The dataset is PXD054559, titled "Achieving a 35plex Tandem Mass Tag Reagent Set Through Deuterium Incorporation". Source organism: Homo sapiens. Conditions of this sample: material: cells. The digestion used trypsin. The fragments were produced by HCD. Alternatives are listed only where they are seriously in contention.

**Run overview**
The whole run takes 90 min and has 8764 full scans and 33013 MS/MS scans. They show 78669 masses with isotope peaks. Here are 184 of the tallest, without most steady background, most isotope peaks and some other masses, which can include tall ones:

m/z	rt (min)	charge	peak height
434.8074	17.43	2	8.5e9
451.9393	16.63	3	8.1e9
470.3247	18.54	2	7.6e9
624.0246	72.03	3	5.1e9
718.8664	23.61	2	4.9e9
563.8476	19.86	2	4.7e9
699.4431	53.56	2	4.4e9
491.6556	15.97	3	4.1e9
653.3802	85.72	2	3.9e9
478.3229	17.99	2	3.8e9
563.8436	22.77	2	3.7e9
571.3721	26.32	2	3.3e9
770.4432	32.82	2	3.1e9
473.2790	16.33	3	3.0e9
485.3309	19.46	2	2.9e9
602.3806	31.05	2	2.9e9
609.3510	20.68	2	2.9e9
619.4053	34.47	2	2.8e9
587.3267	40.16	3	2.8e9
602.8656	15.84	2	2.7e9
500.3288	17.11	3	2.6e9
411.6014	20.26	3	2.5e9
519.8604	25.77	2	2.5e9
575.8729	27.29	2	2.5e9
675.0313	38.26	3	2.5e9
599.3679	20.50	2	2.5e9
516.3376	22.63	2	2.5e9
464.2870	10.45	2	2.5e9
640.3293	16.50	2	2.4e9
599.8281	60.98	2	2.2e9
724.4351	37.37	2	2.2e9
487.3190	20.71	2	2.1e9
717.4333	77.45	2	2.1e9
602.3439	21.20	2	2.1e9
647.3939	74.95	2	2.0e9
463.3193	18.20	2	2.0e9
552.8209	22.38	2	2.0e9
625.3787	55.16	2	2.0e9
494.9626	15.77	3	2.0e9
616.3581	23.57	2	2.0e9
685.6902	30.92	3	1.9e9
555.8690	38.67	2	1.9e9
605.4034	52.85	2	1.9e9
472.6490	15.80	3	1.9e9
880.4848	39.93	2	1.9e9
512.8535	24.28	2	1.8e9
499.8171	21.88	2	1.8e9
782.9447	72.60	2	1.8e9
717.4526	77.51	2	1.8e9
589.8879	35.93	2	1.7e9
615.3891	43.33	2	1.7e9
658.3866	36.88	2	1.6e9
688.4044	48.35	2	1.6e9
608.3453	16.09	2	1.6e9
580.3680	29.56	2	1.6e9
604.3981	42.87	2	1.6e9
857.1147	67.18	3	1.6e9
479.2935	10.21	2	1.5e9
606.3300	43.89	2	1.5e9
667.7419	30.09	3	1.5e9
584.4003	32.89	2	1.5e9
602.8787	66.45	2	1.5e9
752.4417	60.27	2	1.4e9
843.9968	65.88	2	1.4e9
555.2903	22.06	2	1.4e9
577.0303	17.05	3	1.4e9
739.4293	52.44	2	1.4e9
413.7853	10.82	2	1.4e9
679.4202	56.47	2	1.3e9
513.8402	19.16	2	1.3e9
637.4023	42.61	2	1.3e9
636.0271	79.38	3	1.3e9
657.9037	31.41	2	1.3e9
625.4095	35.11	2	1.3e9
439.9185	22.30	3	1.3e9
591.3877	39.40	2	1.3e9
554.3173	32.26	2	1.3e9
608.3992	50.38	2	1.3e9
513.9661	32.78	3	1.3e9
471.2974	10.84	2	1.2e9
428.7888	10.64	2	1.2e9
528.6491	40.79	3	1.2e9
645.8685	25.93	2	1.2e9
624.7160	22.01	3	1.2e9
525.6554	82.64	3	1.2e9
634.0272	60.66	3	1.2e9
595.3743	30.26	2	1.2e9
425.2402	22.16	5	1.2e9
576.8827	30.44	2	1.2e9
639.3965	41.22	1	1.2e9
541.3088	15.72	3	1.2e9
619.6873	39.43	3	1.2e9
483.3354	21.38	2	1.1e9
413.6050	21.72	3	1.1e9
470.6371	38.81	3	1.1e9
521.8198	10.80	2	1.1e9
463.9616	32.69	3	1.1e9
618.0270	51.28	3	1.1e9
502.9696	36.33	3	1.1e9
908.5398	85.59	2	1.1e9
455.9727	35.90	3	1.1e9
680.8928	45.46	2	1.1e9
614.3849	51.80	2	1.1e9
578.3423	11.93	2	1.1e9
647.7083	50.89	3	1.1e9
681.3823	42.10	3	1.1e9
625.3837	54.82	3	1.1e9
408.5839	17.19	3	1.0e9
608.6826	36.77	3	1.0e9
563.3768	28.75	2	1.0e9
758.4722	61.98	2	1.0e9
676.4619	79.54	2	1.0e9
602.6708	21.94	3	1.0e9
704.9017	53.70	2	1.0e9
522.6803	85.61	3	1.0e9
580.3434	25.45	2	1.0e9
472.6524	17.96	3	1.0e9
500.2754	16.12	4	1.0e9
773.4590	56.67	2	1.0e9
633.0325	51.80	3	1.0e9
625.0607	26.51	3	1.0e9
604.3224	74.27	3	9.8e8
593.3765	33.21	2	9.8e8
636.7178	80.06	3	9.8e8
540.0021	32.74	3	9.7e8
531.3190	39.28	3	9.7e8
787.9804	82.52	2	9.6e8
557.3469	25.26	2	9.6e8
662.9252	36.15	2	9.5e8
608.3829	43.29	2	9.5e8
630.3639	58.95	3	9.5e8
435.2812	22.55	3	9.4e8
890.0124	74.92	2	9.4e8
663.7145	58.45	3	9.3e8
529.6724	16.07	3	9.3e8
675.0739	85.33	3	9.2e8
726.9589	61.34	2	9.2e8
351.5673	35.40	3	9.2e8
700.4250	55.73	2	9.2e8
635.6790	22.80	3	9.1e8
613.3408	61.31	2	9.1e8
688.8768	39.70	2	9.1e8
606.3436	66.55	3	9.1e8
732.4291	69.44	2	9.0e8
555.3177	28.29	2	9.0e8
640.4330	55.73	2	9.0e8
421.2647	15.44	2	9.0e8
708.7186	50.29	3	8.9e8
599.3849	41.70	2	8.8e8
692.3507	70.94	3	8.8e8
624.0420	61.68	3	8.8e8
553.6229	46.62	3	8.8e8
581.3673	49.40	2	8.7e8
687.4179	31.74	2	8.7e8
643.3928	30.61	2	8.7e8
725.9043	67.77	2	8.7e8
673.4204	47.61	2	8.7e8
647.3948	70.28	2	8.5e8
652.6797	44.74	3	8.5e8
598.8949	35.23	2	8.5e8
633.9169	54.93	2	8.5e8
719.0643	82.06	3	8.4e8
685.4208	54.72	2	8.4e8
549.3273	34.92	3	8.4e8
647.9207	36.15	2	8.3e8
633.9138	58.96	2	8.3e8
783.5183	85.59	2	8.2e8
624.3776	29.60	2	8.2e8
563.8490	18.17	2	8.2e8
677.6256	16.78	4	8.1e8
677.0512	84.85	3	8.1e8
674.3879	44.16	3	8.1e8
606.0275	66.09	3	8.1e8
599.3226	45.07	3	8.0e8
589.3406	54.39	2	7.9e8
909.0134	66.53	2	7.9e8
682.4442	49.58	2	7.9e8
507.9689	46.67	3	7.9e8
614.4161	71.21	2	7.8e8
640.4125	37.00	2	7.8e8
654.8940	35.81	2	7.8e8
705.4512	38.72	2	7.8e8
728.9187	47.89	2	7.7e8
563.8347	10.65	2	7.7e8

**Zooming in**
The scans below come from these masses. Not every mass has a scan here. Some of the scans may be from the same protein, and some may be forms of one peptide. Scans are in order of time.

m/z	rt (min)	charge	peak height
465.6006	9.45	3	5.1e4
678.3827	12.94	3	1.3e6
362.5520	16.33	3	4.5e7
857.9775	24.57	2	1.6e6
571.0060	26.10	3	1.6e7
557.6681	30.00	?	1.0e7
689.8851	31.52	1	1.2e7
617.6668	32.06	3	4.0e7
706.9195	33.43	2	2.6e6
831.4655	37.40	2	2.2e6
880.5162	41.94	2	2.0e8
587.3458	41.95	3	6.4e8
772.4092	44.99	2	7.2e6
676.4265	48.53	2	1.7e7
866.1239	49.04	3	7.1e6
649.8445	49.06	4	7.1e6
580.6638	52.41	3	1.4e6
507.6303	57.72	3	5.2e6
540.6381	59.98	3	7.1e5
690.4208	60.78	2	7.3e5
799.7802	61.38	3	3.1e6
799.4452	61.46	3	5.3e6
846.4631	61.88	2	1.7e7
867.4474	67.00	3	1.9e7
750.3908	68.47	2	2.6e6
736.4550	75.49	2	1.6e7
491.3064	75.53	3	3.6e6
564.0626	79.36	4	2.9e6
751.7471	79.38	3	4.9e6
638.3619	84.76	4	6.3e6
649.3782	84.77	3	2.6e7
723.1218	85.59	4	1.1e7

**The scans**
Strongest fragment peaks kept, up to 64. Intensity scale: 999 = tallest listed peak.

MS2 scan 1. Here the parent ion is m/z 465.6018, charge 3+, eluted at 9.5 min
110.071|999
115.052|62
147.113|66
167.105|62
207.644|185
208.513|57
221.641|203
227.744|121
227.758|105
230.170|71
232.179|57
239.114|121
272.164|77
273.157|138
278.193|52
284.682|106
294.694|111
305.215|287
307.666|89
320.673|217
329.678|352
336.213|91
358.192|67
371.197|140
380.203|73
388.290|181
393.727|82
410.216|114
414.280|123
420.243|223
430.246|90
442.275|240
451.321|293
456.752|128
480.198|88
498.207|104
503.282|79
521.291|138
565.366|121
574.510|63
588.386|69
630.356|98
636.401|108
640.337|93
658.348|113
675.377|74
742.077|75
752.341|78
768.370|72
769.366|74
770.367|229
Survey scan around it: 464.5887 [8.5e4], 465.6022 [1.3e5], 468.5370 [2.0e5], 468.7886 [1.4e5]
Peptide: [TMTpro]-HTDTANK[TMTpro] [0.98]
Source protein: Zinc finger C3H1 domain-containing protein (ZFC3H1, O60293)
Fragment ions: {"y1": 451.321, "y2": 565.366, "y3": 636.401, "b1": 442.275, "b1 2+": 221.641, "b2 2+": 272.164, "b3": 658.348, "b3 2+": 329.678, "b4 2+": 380.203, "b3-H2O": 640.337, "b3-H2O 2+": 320.673, "b4-H2O 2+": 371.197, "a1": 414.280, "a3": 630.356, "imm. H": 110.071, "cleaved tag": 305.215}

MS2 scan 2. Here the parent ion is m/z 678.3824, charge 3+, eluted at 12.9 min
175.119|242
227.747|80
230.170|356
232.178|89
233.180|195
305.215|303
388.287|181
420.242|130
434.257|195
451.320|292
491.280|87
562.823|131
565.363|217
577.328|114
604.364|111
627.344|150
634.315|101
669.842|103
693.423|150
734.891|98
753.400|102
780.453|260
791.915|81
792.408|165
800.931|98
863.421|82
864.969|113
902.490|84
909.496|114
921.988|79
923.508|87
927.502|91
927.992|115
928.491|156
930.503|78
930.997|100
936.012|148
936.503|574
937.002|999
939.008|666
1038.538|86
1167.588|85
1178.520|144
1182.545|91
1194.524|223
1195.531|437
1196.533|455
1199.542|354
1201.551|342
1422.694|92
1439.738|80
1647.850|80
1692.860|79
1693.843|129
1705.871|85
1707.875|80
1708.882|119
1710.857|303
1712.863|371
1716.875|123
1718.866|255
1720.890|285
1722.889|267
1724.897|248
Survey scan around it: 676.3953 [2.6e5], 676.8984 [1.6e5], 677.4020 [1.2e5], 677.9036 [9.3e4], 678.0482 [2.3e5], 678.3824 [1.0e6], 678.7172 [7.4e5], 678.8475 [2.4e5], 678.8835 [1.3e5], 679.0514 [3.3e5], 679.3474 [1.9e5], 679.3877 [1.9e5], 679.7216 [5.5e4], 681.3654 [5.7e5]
Peptide: [TMTpro]-EK[TMTpro]EEESQNK[TMTpro] [0.99]
Source protein: Uveal autoantigen with coiled-coil domains and ankyrin repeats (UACA, Q9BZF9)
Fragment ions: {"y1": 451.320, "y2": 565.363, "y3": 693.423, "y4": 780.453, "y5": 909.496, "y6": 1038.538, "y7": 1167.588, "b1": 434.257, "b4 2+": 562.823, "b5 2+": 627.344, "b7 2+": 734.891, "b8 2+": 791.915, "cleaved tag": 305.215}

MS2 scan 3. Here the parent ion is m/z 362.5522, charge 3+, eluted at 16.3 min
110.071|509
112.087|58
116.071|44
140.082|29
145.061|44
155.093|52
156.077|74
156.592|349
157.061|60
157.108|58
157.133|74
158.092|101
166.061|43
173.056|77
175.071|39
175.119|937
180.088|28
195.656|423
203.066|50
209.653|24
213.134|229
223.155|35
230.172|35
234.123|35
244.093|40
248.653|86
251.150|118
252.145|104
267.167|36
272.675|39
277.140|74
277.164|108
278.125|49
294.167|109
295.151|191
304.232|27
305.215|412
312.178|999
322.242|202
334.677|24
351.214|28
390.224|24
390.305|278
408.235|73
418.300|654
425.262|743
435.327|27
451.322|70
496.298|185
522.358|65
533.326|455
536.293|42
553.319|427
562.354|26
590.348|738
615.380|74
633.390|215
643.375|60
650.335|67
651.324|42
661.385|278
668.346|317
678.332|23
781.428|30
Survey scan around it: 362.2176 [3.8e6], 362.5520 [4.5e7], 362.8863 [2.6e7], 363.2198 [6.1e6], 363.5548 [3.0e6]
Peptide: [TMTpro]-IDGALHR [0.99]
Source protein: tRNA methyltransferase 10 homolog C (TRMT10C, Q7L0Y3)
Fragment ions: {"y1": 175.119, "y2": 312.178, "y2 2+": 156.592, "y3": 425.262, "y3 2+": 213.134, "y4": 496.298, "y4 2+": 248.653, "y5": 553.319, "y5 2+": 277.164, "y6": 668.346, "y6 2+": 334.677, "b1": 418.300, "b2": 533.326, "b3": 590.348, "b4": 661.385, "y1-H2O": 157.108, "y1-NH3": 158.092, "y2-H2O": 294.167, "y2-NH3": 295.151, "y3-NH3": 408.235, "y5-NH3": 536.293, "y6-H2O": 650.335, "y6-NH3": 651.324, "b4-H2O": 643.375, "a1": 390.305, "a3": 562.354, "a4": 633.390, "internal DG-CO": 145.061, "internal DG": 173.056, "internal LH-CO": 223.155, "internal DGA": 244.093, "internal LH": 251.150, "imm. H": 110.071, "imm. R-NH3": 112.087, "cleaved tag": 305.215}

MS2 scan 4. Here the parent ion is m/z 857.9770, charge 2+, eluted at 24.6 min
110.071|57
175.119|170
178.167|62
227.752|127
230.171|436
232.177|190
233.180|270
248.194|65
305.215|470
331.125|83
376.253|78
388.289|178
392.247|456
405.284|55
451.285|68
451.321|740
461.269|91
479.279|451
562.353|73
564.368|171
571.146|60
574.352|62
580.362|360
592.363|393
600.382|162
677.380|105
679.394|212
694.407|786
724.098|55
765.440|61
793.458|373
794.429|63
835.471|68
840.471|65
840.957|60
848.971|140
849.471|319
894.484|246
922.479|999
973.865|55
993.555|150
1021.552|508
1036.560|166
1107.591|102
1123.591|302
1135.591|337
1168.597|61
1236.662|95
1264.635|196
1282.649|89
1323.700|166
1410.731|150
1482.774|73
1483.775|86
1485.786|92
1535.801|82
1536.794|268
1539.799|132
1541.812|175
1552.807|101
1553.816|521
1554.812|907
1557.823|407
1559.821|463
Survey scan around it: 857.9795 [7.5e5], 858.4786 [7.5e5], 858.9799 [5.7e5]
Peptide: [TMTpro]-SSLSNEVNEK[TMTpro] [0.99]
Source protein: Uveal autoantigen with coiled-coil domains and ankyrin repeats (UACA, Q9BZF9)
Fragment ions: {"y1": 451.321, "y2": 580.362, "y3": 694.407, "y6": 1036.560, "y7": 1123.591, "y9": 1323.700, "b1": 392.247, "b2": 479.279, "b3": 592.363, "b4": 679.394, "b6": 922.479, "b7": 1021.552, "b8": 1135.591, "b9": 1264.635, "y2-H2O": 562.353, "y3-NH3": 677.380, "b2-H2O": 461.269, "b3-H2O": 574.352, "a2": 451.285, "a3": 564.368, "a6": 894.484, "a7": 993.555, "a8": 1107.591, "precursor-H2O 2+": 848.971, "precursor-NH3 2+": 849.471, "internal SNE": 331.125, "cleaved tag": 305.215}

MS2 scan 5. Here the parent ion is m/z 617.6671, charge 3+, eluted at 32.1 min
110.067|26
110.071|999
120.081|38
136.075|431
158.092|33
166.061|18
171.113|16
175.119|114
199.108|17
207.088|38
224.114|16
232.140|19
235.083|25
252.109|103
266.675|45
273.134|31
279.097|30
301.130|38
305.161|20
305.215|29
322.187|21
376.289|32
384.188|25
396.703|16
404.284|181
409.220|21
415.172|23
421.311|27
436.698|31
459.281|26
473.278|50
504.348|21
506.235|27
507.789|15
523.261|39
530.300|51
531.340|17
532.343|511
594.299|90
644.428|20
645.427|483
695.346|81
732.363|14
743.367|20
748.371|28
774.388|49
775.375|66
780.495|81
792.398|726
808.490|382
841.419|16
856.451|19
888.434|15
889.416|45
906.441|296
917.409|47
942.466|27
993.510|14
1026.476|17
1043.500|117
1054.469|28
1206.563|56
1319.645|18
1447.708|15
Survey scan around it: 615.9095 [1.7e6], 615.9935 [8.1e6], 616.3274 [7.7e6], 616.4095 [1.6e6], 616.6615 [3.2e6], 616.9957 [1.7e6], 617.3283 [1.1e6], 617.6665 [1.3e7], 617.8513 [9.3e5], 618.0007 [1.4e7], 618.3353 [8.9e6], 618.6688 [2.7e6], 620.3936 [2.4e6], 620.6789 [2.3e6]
Peptide: [TMTpro]-VQIYHNPTANSFR [0.99]
Source protein: Vasodilator-stimulated phosphoprotein (VASP, P50552)
Fragment ions: {"y1": 175.119, "y2": 322.187, "y3": 409.220, "y4": 523.261, "y5": 594.299, "y6": 695.346, "y7": 792.398, "y7 2+": 396.703, "y8": 906.441, "y9": 1043.500, "y10": 1206.563, "y11": 1319.645, "y12": 1447.708, "b1": 404.284, "b2": 532.343, "b3": 645.427, "b4": 808.490, "b5 2+": 473.278, "b6 2+": 530.300, "y1-NH3": 158.092, "y2-NH3": 305.161, "y4-NH3": 506.235, "y7-H2O": 774.388, "y7-NH3": 775.375, "y8-H2O": 888.434, "y8-NH3": 889.416, "y9-NH3": 1026.476, "a1": 376.289, "a2": 504.348, "a4": 780.495, "internal PT-CO": 171.113, "internal PT": 199.108, "internal HN-CO": 224.114, "internal HN": 252.109, "internal YH-CO": 273.134, "internal YH": 301.130, "internal NPTA": 384.188, "internal YHN": 415.172, "imm. H": 110.071, "imm. F": 120.081, "imm. Y": 136.075, "cleaved tag": 305.215}

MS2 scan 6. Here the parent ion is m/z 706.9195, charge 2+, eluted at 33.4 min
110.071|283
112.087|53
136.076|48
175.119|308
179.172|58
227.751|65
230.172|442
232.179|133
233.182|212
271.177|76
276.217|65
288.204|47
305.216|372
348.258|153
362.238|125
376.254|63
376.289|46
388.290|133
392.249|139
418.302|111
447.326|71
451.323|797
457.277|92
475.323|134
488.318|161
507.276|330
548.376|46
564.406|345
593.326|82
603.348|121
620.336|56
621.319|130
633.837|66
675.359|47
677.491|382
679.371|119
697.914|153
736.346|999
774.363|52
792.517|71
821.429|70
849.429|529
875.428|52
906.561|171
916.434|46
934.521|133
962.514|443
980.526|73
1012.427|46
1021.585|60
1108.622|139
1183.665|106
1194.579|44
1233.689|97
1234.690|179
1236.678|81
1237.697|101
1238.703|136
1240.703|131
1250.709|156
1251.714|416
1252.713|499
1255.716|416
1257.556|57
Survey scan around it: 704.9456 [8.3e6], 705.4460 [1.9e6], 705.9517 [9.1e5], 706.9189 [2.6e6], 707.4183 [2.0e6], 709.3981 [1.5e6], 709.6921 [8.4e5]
Peptide: [TMTpro]-SDNDLLK[TMTpro] [0.99]
Source protein: SWI/SNF-related matrix-associated actin-dependent regulator of chromatin subfamily A containing DEAD/H box 1 (SMARCAD1, Q9H4L7)
Fragment ions: {"y1": 451.323, "y2": 564.406, "y3": 677.491, "y4": 792.517, "y5": 906.561, "y6": 1021.585, "b1": 392.249, "b2": 507.276, "b3": 621.319, "b4": 736.346, "b5": 849.429, "b6": 962.514, "a3": 593.326, "a6": 934.521, "precursor-H2O 2+": 697.914, "cleaved tag": 305.216}

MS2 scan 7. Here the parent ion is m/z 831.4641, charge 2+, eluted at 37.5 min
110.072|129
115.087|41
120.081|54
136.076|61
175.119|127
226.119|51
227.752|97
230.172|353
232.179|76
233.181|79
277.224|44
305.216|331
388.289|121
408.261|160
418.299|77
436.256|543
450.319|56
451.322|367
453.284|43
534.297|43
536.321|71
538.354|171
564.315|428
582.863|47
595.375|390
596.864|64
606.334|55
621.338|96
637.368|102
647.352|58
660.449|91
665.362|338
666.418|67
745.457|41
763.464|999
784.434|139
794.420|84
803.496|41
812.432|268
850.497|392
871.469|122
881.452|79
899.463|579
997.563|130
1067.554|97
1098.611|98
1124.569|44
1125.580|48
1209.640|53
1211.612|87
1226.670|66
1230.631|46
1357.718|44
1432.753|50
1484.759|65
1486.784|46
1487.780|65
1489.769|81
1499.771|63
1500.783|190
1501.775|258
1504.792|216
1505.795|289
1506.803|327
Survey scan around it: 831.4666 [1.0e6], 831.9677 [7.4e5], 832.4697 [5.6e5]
Peptide: [TMTpro]-MQTFSPAGSK[TMTpro] [0.99]
Source protein: Laminin subunit alpha-5 (LAMA5, O15230)
Fragment ions: {"y1": 451.322, "y2": 538.354, "y3": 595.375, "y4": 666.418, "y5": 763.464, "y6": 850.497, "y7": 997.563, "y8": 1098.611, "y9": 1226.670, "b1": 436.256, "b2": 564.315, "b3": 665.362, "b4": 812.432, "b5": 899.463, "b7": 1067.554, "b8": 1124.569, "b9": 1211.612, "y5-H2O": 745.457, "y9-NH3": 1209.640, "b3-H2O": 647.352, "b4-H2O": 794.420, "b5-H2O": 881.452, "a1": 408.261, "a2": 536.321, "a3": 637.368, "a4": 784.434, "a5": 871.469, "internal PAG": 226.119, "imm. F": 120.081, "cleaved tag": 305.216, "b8 13C": 1125.580}

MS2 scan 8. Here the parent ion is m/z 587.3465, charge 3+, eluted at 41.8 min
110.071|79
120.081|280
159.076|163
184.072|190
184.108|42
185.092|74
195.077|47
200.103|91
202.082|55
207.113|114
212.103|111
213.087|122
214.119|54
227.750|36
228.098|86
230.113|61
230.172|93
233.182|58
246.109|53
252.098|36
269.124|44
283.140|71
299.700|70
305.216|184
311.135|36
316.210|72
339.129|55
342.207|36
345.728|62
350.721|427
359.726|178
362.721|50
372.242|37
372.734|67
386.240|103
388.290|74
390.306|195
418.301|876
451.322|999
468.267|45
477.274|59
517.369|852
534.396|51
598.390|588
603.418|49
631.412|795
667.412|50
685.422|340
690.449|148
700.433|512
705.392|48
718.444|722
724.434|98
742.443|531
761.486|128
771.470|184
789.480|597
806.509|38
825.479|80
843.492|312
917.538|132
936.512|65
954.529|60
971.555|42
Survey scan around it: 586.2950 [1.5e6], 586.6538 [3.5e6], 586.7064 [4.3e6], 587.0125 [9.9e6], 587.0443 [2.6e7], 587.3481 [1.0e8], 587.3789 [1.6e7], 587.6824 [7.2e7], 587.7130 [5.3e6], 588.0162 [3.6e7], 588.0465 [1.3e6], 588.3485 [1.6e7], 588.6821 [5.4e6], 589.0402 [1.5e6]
Peptide: [TMTpro]-IVNSAQTGSFK[TMTpro] [0.99]
Source protein: ATP synthase F(0) complex subunit g, mitochondrial (ATP5MG, O75964)
Fragment ions: {"y1": 451.322, "y2": 598.390, "y2 2+": 299.700, "y3": 685.422, "y4": 742.443, "y5": 843.492, "y6": 971.555, "b1": 418.301, "b2": 517.369, "b3": 631.412, "b4": 718.444, "b5": 789.480, "b6": 917.538, "y3-H2O": 667.412, "y4-H2O": 724.434, "y4-H2O 2+": 362.721, "y5-H2O": 825.479, "y6-NH3": 954.529, "y6-H2O 2+": 477.274, "b4-H2O": 700.433, "b5-H2O": 771.470, "a1": 390.306, "a3": 603.418, "a4": 690.449, "a5": 761.486, "internal SA": 159.076, "internal NS-H2O": 184.072, "internal AQ": 200.103, "internal NS": 202.082, "internal QT-H2O": 212.103, "internal VN": 214.119, "internal TGS-H2O": 228.098, "internal QT": 230.113, "internal TGS": 246.109, "imm. F": 120.081, "cleaved tag": 305.216}

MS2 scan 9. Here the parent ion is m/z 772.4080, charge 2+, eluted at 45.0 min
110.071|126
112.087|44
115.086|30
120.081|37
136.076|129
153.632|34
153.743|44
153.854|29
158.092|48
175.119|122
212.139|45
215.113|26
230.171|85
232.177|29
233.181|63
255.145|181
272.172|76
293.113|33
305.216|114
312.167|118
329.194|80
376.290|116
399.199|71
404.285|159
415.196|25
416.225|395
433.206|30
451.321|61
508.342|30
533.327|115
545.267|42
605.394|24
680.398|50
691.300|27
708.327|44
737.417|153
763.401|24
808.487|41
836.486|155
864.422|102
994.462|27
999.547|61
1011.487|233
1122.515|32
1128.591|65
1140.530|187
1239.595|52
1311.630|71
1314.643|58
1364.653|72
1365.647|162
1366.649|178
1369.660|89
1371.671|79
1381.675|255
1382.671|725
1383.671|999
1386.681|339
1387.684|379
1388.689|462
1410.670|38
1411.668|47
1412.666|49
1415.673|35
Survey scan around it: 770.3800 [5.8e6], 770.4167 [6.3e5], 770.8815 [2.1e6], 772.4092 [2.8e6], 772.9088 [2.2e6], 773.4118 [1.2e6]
Peptide: [TMTpro]-VEFGVYESGPR [0.99]
Source protein: Phosphoinositide 3-kinase adapter protein 1 (PIK3AP1, Q6ZUJ8)
Fragment ions: {"y1": 175.119, "y2": 272.172, "y3": 329.194, "y4": 416.225, "y5": 545.267, "y6": 708.327, "y8": 864.422, "y9": 1011.487, "y10": 1140.530, "b1": 404.285, "b2": 533.327, "b3": 680.398, "b4": 737.417, "b5": 836.486, "b6": 999.547, "b7": 1128.591, "y1-NH3": 158.092, "y2-NH3": 255.145, "y3-NH3": 312.167, "y4-NH3": 399.199, "y6-NH3": 691.300, "y9-NH3": 994.462, "y10-H2O": 1122.515, "a1": 376.290, "a5": 808.487, "precursor-H2O 2+": 763.401, "internal EFGV": 433.206, "imm. R-NH3": 112.087, "imm. F": 120.081, "imm. Y": 136.076, "cleaved tag": 305.216}

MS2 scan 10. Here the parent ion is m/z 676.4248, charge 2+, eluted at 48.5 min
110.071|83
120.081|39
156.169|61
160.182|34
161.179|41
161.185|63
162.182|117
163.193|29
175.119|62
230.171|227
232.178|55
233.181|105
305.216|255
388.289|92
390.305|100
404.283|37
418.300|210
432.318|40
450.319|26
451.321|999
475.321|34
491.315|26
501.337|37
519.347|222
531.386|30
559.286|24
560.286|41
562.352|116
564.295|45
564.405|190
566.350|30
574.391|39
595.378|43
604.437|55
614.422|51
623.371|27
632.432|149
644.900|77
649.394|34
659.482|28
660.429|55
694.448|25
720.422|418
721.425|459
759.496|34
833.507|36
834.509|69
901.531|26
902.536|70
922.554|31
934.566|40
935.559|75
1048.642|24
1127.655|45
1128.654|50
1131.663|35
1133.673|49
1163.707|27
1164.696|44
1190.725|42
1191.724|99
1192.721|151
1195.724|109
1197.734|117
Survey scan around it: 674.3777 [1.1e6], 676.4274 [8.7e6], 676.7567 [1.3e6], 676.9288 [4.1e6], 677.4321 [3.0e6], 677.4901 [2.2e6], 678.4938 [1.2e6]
Peptide: [TMTpro]-LTLPGDK[TMTpro] [0.99]
Source protein: Zinc finger C3H1 domain-containing protein (ZFC3H1, O60293)
Fragment ions: {"y1": 451.321, "y2": 566.350, "y3": 623.371, "y4": 720.422, "y5": 833.507, "b1": 418.300, "b2": 519.347, "b3": 632.432, "b6": 901.531, "b2-H2O": 501.337, "b3-H2O": 614.422, "a1": 390.305, "a3": 604.437, "cleaved tag": 305.216}

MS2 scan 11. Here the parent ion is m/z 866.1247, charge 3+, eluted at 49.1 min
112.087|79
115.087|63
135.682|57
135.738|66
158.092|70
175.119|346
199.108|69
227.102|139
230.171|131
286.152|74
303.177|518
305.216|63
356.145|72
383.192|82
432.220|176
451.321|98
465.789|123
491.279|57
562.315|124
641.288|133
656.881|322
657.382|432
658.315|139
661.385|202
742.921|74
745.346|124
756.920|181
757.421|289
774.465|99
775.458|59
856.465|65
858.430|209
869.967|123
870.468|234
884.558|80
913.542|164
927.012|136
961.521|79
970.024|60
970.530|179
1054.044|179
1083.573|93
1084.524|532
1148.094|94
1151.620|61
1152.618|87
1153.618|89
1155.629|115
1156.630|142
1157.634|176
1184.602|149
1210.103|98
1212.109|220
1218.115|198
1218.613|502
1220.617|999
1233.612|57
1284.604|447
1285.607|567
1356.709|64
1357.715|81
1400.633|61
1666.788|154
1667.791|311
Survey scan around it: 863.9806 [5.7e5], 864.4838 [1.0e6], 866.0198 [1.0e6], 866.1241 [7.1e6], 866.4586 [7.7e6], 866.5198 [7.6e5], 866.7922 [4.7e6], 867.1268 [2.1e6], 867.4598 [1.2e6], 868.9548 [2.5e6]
Peptide: [TMTpro]-GEAVLRPGLDAEPELSPEEQR [0.99]
Source protein: Protein cholesin (CHLSN, Q9BRJ6)
Fragment ions: {"y1": 175.119, "y2": 303.177, "y3": 432.220, "y5": 658.315, "y6": 745.346, "y7": 858.430, "y9": 1084.524, "y11": 1284.604, "y15": 1666.788, "b2": 491.279, "b3": 562.315, "b4": 661.385, "b5": 774.465, "b6 2+": 465.789, "b10 2+": 656.881, "b12 2+": 756.920, "b14 2+": 869.967, "b16 2+": 970.024, "y1-NH3": 158.092, "y2-NH3": 286.152, "y5-NH3": 641.288, "b6-NH3": 913.542, "b16-NH3 2+": 961.521, "internal EPE": 356.145, "internal PGLD": 383.192, "imm. R-NH3": 112.087, "cleaved tag": 305.216, "b10 2+ 13C": 657.382, "b12 2+ 13C": 757.421, "b14 2+ 13C": 870.468, "y11 13C": 1285.607}

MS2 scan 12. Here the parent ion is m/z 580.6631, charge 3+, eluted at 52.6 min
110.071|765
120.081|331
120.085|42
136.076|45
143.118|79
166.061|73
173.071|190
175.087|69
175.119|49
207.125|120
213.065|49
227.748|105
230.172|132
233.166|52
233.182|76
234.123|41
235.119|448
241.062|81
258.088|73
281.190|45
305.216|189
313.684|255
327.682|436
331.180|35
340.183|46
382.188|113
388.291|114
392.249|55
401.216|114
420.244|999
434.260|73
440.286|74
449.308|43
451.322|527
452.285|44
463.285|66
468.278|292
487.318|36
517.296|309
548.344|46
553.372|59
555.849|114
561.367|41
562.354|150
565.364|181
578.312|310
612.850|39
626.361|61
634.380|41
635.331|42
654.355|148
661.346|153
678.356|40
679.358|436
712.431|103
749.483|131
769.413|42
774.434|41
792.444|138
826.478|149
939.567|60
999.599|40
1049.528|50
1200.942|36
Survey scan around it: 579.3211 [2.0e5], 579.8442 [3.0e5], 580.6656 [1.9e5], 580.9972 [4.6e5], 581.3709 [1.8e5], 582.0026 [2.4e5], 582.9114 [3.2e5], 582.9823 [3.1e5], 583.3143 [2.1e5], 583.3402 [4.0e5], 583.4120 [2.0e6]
Peptide: [TMTpro]-DPHFLNFNK[TMTpro] [0.99]
Source protein: 1-phosphatidylinositol 4,5-bisphosphate phosphodiesterase eta-1 (PLCH1, Q4KWH8)
Fragment ions: {"y1": 451.322, "y2": 565.364, "y3": 712.431, "y4": 826.478, "y5": 939.567, "b1": 420.244, "b2": 517.296, "b3": 654.355, "b3 2+": 327.682, "b4 2+": 401.216, "y2-NH3": 548.344, "a1": 392.249, "a3": 626.361, "internal PH-CO": 207.125, "internal PH": 235.119, "internal PHF": 382.188, "imm. H": 110.071, "imm. F": 120.081, "cleaved tag": 305.216}

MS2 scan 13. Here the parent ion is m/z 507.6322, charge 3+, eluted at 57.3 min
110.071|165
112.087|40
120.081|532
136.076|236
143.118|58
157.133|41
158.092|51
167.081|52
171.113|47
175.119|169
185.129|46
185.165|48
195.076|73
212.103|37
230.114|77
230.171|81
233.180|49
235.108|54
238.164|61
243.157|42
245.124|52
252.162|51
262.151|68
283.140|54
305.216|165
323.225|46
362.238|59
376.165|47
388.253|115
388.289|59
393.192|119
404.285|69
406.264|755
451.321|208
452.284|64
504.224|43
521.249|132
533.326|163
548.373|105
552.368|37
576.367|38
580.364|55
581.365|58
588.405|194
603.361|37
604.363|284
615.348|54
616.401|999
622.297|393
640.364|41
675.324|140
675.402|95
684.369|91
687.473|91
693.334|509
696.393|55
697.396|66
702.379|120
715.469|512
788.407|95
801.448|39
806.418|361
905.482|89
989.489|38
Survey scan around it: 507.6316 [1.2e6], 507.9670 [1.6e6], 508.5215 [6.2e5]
Peptide: [TMTpro]-TPLVLATQMSR [0.99]
Source protein: Uveal autoantigen with coiled-coil domains and ankyrin repeats (UACA, Q9BZF9)
Fragment ions: {"y1": 175.119, "y2": 262.151, "y3": 393.192, "y4": 521.249, "y5": 622.297, "y6": 693.334, "y7": 806.418, "y8": 905.482, "b1": 406.264, "b3": 616.401, "b4": 715.469, "y1-NH3": 158.092, "y2-NH3": 245.124, "y3-NH3": 376.165, "y4-NH3": 504.224, "y6-H2O": 675.324, "y7-H2O": 788.407, "a3": 588.405, "a4": 687.473, "internal LA-CO": 157.133, "internal LA": 185.129, "internal TQ-H2O": 212.103, "internal TQ": 230.114, "imm. R-NH3": 112.087, "cleaved tag": 305.216}

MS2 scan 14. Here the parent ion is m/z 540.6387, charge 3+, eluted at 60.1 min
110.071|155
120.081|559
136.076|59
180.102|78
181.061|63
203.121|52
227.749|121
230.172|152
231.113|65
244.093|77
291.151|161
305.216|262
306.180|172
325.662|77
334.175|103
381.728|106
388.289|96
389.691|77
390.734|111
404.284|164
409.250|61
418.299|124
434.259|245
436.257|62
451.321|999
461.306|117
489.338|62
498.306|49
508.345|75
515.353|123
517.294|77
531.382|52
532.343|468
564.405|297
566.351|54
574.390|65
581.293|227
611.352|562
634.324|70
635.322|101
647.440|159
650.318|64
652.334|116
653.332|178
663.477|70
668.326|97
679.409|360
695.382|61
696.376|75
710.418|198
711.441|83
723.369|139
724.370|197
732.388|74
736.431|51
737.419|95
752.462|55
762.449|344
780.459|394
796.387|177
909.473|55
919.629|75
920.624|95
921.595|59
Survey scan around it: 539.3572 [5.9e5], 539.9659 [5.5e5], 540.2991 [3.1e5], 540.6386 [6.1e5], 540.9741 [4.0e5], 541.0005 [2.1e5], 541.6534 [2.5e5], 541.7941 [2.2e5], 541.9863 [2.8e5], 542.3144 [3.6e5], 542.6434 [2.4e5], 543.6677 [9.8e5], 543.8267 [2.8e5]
Peptide: [TMTpro]-EM[Oxidation]SQLM[Oxidation]LK[TMTpro] [0.99]
Source protein: SWI/SNF-related matrix-associated actin-dependent regulator of chromatin subfamily A containing DEAD/H box 1 (SMARCAD1, Q9H4L7)
Fragment ions: {"y1": 451.321, "y2": 564.405, "y3": 711.441, "b1": 434.259, "b2": 581.293, "b3": 668.326, "b4": 796.387, "b5": 909.473, "y3-CH4SO": 647.440, "b2-CH4SO": 517.294, "b3-H2O": 650.318, "b4-CH4SO": 732.388, "cleaved tag": 305.216}

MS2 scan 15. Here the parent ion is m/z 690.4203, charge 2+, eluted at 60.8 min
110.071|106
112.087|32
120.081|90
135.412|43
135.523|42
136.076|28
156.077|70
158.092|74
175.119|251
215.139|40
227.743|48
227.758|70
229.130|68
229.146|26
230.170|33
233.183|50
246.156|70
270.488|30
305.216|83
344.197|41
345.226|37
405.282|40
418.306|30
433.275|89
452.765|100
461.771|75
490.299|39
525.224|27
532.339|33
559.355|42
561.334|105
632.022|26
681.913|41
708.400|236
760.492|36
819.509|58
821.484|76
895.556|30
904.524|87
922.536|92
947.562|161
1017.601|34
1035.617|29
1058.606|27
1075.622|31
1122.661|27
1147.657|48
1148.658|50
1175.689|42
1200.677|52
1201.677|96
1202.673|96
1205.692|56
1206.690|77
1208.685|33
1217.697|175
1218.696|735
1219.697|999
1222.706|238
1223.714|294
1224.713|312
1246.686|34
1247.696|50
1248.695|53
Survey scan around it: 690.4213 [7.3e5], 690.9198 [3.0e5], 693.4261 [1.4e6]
Peptide: [TMTpro]-QGAFITLVAR [0.99]
Source protein: 3-ketodihydrosphingosine reductase (KDSR, Q06136)
Fragment ions: {"y1": 175.119, "y2": 246.156, "y3": 345.226, "y5": 559.355, "y7": 819.509, "y9": 947.562, "b1": 433.275, "b2": 490.299, "b3": 561.334, "b4": 708.400, "b5": 821.484, "b6": 922.536, "b7": 1035.617, "y1-NH3": 158.092, "y2-NH3": 229.130, "b6-H2O": 904.524, "b7-H2O": 1017.601, "a1": 405.282, "precursor-NH3 2+": 681.913, "imm. R-NH3": 112.087, "imm. F": 120.081, "cleaved tag": 305.216}

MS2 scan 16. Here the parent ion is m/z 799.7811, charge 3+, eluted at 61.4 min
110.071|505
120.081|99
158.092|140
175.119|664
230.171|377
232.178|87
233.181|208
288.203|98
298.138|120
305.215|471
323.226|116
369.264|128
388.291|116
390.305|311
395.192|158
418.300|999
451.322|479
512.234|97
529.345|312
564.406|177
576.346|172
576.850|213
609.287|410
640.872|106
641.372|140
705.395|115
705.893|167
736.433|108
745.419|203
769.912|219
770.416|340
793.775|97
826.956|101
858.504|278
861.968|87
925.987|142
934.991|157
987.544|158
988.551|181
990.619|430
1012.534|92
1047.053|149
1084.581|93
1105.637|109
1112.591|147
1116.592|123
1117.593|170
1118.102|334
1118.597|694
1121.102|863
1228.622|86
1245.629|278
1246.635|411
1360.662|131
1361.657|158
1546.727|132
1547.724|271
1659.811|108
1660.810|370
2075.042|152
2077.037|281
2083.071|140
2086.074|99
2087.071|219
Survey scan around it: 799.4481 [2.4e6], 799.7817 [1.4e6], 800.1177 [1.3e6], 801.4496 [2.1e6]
Peptide: [TMTpro]-K[TMTpro]LGEDEEELSELQLR at M+1 [0.99]
Source protein: Zinc finger C3H1 domain-containing protein (ZFC3H1, O60293)
Fragment ions: {"y1": 175.119, "y2": 288.203, "y4": 529.345, "y6": 745.419, "y7": 858.504, "y8": 987.544, "y9": 1116.592, "y10": 1245.629, "y11": 1360.662, "y13": 1546.727, "y14": 1659.811, "b1 2+": 369.264, "b5 2+": 576.346, "b6 2+": 640.872, "b7 2+": 705.395, "b8 2+": 769.912, "y1-NH3": 158.092, "b11-NH3 2+": 925.987, "precursor-NH3 3+": 793.775, "cleaved tag": 305.215, "b5 2+ 13C": 576.850, "b6 2+ 13C": 641.372, "b7 2+ 13C": 705.893, "b8 2+ 13C": 770.416, "y8 13C": 988.551, "y9 13C": 1117.593, "y10 13C": 1246.635, "y11 13C": 1361.657, "y13 13C": 1547.724, "y14 13C": 1660.810}

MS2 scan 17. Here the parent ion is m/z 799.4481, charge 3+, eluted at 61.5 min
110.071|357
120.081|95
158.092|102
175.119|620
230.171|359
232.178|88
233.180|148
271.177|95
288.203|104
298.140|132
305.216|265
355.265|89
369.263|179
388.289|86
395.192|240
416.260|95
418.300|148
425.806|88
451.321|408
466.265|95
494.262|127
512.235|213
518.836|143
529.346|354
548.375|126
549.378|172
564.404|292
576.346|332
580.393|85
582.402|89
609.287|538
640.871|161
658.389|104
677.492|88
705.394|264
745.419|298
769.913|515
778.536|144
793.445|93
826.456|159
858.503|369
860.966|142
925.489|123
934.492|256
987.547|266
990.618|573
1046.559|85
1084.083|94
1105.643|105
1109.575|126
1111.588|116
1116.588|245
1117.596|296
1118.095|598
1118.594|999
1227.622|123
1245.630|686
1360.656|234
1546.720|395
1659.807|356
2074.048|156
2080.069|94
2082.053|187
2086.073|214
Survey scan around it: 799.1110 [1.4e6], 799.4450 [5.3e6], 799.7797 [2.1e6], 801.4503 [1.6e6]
Peptide: [TMTpro]-K[TMTpro]LGEDEEELSELQLR [0.99]
Source protein: Zinc finger C3H1 domain-containing protein (ZFC3H1, O60293)
Fragment ions: {"y1": 175.119, "y2": 288.203, "y3": 416.260, "y4": 529.346, "y5": 658.389, "y6": 745.419, "y7": 858.503, "y8": 987.547, "y9": 1116.588, "y10": 1245.630, "y11": 1360.656, "y13": 1546.720, "y14": 1659.807, "b1 2+": 369.263, "b2 2+": 425.806, "b4 2+": 518.836, "b5 2+": 576.346, "b6 2+": 640.871, "b7 2+": 705.394, "b8 2+": 769.913, "b9 2+": 826.456, "b11 2+": 934.492, "y1-NH3": 158.092, "y2-NH3": 271.177, "y10-H2O": 1227.622, "b10-H2O 2+": 860.966, "b11-H2O 2+": 925.489, "b13-NH3 2+": 1046.559, "precursor-H2O 3+": 793.445, "cleaved tag": 305.216, "y9 13C": 1117.596}

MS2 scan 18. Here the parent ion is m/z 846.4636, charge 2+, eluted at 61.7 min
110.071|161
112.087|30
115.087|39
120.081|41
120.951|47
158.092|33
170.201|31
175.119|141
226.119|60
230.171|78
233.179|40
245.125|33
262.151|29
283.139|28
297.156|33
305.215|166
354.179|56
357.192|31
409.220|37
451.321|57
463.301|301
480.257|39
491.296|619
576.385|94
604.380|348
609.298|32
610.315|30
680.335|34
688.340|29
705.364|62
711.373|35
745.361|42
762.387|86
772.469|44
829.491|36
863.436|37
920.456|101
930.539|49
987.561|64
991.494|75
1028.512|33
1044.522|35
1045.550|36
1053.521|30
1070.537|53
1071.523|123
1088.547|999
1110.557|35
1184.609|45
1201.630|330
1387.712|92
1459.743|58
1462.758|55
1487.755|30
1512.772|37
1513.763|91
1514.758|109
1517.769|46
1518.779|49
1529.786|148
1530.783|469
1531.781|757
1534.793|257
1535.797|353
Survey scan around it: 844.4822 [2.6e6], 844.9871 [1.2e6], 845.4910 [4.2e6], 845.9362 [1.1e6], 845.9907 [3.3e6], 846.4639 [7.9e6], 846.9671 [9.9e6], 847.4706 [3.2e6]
Peptide: [TMTpro]-WLPAGTGPQAFSR [0.99]
Source protein: Vasodilator-stimulated phosphoprotein (VASP, P50552)
Fragment ions: {"y1": 175.119, "y2": 262.151, "y3": 409.220, "y4": 480.257, "y6": 705.364, "y7": 762.387, "y8": 863.436, "y9": 920.456, "y10": 991.494, "y11": 1088.547, "y12": 1201.630, "b1": 491.296, "b2": 604.380, "b4": 772.469, "b5": 829.491, "b6": 930.539, "b7": 987.561, "y1-NH3": 158.092, "y2-NH3": 245.125, "y6-NH3": 688.340, "y7-NH3": 745.361, "y11-H2O": 1070.537, "y11-NH3": 1071.523, "y12-NH3": 1184.609, "a1": 463.301, "a2": 576.385, "internal PQ": 226.119, "internal GPQ": 283.139, "internal PQA": 297.156, "internal GPQA": 354.179, "imm. R-NH3": 112.087, "imm. F": 120.081, "cleaved tag": 305.215}

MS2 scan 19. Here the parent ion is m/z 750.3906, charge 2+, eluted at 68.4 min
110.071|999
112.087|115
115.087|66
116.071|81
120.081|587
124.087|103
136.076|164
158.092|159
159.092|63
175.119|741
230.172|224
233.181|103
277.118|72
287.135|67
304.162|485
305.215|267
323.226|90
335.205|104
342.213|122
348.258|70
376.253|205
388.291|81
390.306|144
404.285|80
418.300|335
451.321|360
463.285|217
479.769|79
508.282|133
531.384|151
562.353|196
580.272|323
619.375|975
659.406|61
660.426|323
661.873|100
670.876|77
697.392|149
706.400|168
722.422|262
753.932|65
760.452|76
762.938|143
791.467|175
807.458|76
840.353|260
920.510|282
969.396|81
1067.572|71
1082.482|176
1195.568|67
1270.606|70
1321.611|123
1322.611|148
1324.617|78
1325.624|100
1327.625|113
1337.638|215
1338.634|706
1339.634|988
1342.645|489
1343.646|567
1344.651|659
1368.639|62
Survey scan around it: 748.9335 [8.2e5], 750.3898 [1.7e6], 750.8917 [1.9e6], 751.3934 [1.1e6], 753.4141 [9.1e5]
Peptide: [TMTpro]-LLEMEFEER [0.99]
Source protein: Inositol 1,4,5-trisphosphate receptor-interacting protein-like 1 (ITPRIPL1, Q6GPH6)
Fragment ions: {"y1": 175.119, "y2": 304.162, "y4": 580.272, "y6": 840.353, "y7": 969.396, "y8": 1082.482, "b1": 418.300, "b2": 531.384, "b3": 660.426, "b4": 791.467, "b5": 920.510, "b6": 1067.572, "y1-NH3": 158.092, "y2-NH3": 287.135, "a1": 390.306, "imm. R-NH3": 112.087, "imm. F": 120.081, "cleaved tag": 305.215}

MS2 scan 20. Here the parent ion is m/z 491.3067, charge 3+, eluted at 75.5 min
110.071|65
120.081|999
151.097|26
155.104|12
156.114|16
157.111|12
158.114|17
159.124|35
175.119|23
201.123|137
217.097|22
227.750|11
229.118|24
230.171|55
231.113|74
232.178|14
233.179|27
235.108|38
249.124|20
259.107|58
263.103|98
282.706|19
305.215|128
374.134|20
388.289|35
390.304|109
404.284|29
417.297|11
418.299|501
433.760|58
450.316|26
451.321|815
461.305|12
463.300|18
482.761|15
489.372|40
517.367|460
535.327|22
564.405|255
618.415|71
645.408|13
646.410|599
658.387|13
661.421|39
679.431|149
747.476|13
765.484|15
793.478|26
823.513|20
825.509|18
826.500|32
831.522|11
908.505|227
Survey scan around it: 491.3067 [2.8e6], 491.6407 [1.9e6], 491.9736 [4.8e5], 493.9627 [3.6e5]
Peptide: [TMTpro]-LVEFDLK[TMTpro] [0.98]
Source protein: Phenylalanine--tRNA ligase, mitochondrial (FARS2, O95363)
Fragment ions: {"y1": 451.321, "y2": 564.405, "y2 2+": 282.706, "y3": 679.431, "y4": 826.500, "b1": 418.299, "b2": 517.367, "b3": 646.410, "b4": 793.478, "b5": 908.505, "y3-H2O": 661.421, "a1": 390.304, "a2": 489.372, "a3": 618.415, "a4": 765.484, "internal VE-CO": 201.123, "internal VE": 229.118, "internal FD-CO": 235.108, "internal FD": 263.103, "imm. F": 120.081, "cleaved tag": 305.215}

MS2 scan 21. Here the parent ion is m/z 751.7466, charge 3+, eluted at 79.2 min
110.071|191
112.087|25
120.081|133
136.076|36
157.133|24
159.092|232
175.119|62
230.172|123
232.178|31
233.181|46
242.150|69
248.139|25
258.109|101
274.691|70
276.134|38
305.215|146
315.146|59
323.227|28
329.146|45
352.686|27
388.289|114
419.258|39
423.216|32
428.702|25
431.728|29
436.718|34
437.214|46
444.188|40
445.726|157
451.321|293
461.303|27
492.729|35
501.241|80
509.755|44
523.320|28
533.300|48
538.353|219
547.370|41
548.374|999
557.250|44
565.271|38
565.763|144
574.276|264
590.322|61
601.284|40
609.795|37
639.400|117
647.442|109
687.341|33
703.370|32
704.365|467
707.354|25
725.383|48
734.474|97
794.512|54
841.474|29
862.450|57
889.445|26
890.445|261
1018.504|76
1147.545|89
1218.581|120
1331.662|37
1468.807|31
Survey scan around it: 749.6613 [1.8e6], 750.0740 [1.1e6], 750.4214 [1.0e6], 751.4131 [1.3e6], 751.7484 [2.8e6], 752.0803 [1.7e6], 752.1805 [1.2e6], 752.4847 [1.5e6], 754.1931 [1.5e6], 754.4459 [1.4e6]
Peptide: [TMTpro]-NNGNWQEALQFVPK[TMTpro] [0.99]
Source protein: tRNA methyltransferase 10 homolog C (TRMT10C, Q7L0Y3)
Fragment ions: {"y1": 451.321, "y2": 548.374, "y2 2+": 274.691, "y3": 647.442, "y4": 794.512, "b1": 419.258, "b2": 533.300, "b3": 590.322, "b4": 704.365, "b5": 890.445, "b6": 1018.504, "b7": 1147.545, "b8": 1218.581, "b9": 1331.662, "b4-NH3": 687.341, "a5": 862.450, "internal LQ": 242.150, "internal QF-CO": 248.139, "internal QE": 258.109, "internal QF": 276.134, "internal WQ": 315.146, "internal QEA": 329.146, "internal WQE": 444.188, "imm. F": 120.081, "imm. W": 159.092, "cleaved tag": 305.215}

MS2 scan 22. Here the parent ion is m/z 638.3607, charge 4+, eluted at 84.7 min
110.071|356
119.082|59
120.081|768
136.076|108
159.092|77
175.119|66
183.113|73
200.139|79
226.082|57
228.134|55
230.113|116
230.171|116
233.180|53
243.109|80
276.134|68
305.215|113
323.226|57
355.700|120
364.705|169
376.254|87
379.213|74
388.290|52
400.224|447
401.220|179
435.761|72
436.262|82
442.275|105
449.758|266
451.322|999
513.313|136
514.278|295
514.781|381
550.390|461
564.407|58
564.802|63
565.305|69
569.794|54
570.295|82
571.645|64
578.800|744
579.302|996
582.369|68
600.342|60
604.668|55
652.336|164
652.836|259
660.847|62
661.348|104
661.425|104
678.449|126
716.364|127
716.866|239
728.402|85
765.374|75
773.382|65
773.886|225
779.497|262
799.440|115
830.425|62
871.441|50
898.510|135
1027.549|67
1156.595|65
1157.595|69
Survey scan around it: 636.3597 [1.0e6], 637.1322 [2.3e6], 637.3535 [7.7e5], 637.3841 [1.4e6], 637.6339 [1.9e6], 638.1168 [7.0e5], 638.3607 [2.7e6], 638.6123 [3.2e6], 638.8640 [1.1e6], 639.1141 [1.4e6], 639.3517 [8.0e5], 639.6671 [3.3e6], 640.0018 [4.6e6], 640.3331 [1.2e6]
Peptide: [TMTpro]-AHSQAVEEFQNLLTQVK[TMTpro] [0.99]
Source protein: Inositol 1,4,5-trisphosphate receptor-interacting protein-like 1 (ITPRIPL1, Q6GPH6)
Fragment ions: {"y1": 451.322, "y2": 550.390, "y3": 678.449, "y4": 779.497, "b1": 376.254, "b2": 513.313, "b3": 600.342, "b4": 728.402, "b4 2+": 364.705, "b5": 799.440, "b5 2+": 400.224, "b6": 898.510, "b6 2+": 449.758, "b7": 1027.549, "b7 2+": 514.278, "b8": 1156.595, "b8 2+": 578.800, "b9 2+": 652.336, "b10 2+": 716.364, "b11 2+": 773.382, "y3-NH3": 661.425, "b4-H2O 2+": 355.700, "b8-H2O 2+": 569.794, "internal NL-CO": 200.139, "internal NL": 228.134, "internal TQ": 230.113, "internal QN": 243.109, "internal FQ": 276.134, "imm. H": 110.071, "imm. F": 120.081, "cleaved tag": 305.215, "b7 2+ 13C": 514.781, "b8 2+ 13C": 579.302, "b9 2+ 13C": 652.836, "b8 13C": 1157.595}

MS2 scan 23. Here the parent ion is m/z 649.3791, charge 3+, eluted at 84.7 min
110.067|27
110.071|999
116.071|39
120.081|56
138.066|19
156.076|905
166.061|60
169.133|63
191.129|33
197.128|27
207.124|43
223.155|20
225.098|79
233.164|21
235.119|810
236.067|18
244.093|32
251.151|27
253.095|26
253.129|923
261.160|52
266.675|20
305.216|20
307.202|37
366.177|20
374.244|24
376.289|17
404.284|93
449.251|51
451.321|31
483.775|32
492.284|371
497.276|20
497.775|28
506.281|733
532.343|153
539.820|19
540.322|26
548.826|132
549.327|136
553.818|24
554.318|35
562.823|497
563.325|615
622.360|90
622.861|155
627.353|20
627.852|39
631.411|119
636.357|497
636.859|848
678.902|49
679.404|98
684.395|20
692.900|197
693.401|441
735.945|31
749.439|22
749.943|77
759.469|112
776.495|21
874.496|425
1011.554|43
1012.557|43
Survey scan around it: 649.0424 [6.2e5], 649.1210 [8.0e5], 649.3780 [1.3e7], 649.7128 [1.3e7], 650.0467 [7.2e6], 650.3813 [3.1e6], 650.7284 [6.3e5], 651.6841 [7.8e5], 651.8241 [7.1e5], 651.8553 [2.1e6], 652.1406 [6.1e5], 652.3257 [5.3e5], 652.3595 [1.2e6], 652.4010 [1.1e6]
Peptide: [TMTpro]-VQVQDHLFLIPVPH [0.99]
Source protein: Tonsoku-like protein (TONSL, Q96HA7)
Fragment ions: {"y1": 156.076, "y2": 253.129, "y4": 449.251, "b1": 404.284, "b2": 532.343, "b3": 631.411, "b4": 759.469, "b5": 874.496, "b6": 1011.554, "b6 2+": 506.281, "b7 2+": 562.823, "b8 2+": 636.357, "b9 2+": 692.900, "b10 2+": 749.439, "y1-H2O": 138.066, "y2-H2O": 235.119, "b6-H2O 2+": 497.276, "b7-H2O 2+": 553.818, "b8-H2O 2+": 627.353, "a1": 376.289, "internal PV-CO": 169.133, "internal PV": 197.128, "internal HL-CO": 223.155, "internal DH-CO": 225.098, "internal LF-CO": 233.164, "internal QD": 244.093, "internal HL": 251.151, "internal DH": 253.095, "internal LF": 261.160, "internal DHL": 366.177, "internal LFL": 374.244, "imm. H": 110.071, "imm. F": 120.081, "cleaved tag": 305.216, "b7 2+ 13C": 563.325, "b6 13C": 1012.557}

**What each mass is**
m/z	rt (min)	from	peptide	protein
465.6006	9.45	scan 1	[TMTpro]-HTDTANK[TMTpro]	ZFC3H1
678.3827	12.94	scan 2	[TMTpro]-EK[TMTpro]EEESQNK[TMTpro]	UACA
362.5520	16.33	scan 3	[TMTpro]-IDGALHR	TRMT10C
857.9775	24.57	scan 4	[TMTpro]-SSLSNEVNEK[TMTpro]	UACA
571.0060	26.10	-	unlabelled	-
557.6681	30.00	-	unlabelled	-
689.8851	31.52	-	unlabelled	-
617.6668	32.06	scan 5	[TMTpro]-VQIYHNPTANSFR	VASP
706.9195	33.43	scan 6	[TMTpro]-SDNDLLK[TMTpro]	SMARCAD1
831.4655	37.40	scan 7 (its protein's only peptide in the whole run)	[TMTpro]-MQTFSPAGSK[TMTpro]	LAMA5 (rests on one peptide)
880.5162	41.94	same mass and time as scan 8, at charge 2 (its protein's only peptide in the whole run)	[TMTpro]-IVNSAQTGSFK[TMTpro]	ATP5MG (rests on one peptide)
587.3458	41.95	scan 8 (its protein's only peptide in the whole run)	[TMTpro]-IVNSAQTGSFK[TMTpro]	ATP5MG (rests on one peptide)
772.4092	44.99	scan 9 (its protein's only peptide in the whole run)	[TMTpro]-VEFGVYESGPR	PIK3AP1 (rests on one peptide)
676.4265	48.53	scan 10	[TMTpro]-LTLPGDK[TMTpro]	ZFC3H1
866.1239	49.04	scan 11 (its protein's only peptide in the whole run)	[TMTpro]-GEAVLRPGLDAEPELSPEEQR	CHLSN (rests on one peptide)
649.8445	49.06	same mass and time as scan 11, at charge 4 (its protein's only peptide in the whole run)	[TMTpro]-GEAVLRPGLDAEPELSPEEQR	CHLSN (rests on one peptide)
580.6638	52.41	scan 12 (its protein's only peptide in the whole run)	[TMTpro]-DPHFLNFNK[TMTpro]	PLCH1 (rests on one peptide)
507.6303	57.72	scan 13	[TMTpro]-TPLVLATQMSR	UACA
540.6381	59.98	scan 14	[TMTpro]-EM[Oxidation]SQLM[Oxidation]LK[TMTpro]	SMARCAD1
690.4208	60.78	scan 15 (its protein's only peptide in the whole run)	[TMTpro]-QGAFITLVAR	KDSR (rests on one peptide)
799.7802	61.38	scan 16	[TMTpro]-K[TMTpro]LGEDEEELSELQLR at M+1	ZFC3H1
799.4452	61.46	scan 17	[TMTpro]-K[TMTpro]LGEDEEELSELQLR	ZFC3H1
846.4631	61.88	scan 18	[TMTpro]-WLPAGTGPQAFSR	VASP
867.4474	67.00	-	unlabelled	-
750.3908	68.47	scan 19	[TMTpro]-LLEMEFEER	ITPRIPL1
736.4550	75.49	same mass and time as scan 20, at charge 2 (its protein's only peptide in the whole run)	[TMTpro]-LVEFDLK[TMTpro]	FARS2 (rests on one peptide)
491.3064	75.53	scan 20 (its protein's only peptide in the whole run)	[TMTpro]-LVEFDLK[TMTpro]	FARS2 (rests on one peptide)
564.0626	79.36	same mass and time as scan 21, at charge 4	[TMTpro]-NNGNWQEALQFVPK[TMTpro]	TRMT10C
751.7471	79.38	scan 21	[TMTpro]-NNGNWQEALQFVPK[TMTpro]	TRMT10C
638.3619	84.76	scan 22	[TMTpro]-AHSQAVEEFQNLLTQVK[TMTpro]	ITPRIPL1
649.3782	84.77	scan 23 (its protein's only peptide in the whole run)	[TMTpro]-VQVQDHLFLIPVPH	TONSL (rests on one peptide)
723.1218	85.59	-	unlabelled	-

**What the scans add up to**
- Scans 1, 10, 16 and 17: 3 peptides of Zinc finger C3H1 domain-containing protein (ZFC3H1, O60293). These scans cover residues 308-314, 361-375 and 1060-1066 of its 1989 residues.
- Scans 2, 4 and 13: 3 peptides of Uveal autoantigen with coiled-coil domains and ankyrin repeats (UACA, Q9BZF9). These scans cover residues 169-179, 637-646 and 1189-1197 of its 1416 residues.
- Scans 3 and 21: 2 peptides of tRNA methyltransferase 10 homolog C (TRMT10C, Q7L0Y3). These scans cover residues 250-256 and 365-378 of its 403 residues.
- Scans 5 and 18: 2 peptides of Vasodilator-stimulated phosphoprotein (VASP, P50552). These scans cover residues 23-48 of its 380 residues.
- Scans 6 and 14: 2 peptides of SWI/SNF-related matrix-associated actin-dependent regulator of chromatin subfamily A containing DEAD/H box 1 (SMARCAD1, Q9H4L7). These scans cover residues 173-179 and 799-806 of its 1026 residues.
- Scans 19 and 22: 2 peptides of Inositol 1,4,5-trisphosphate receptor-interacting protein-like 1 (ITPRIPL1, Q6GPH6). These scans cover residues 54-62 and 528-544 of its 555 residues.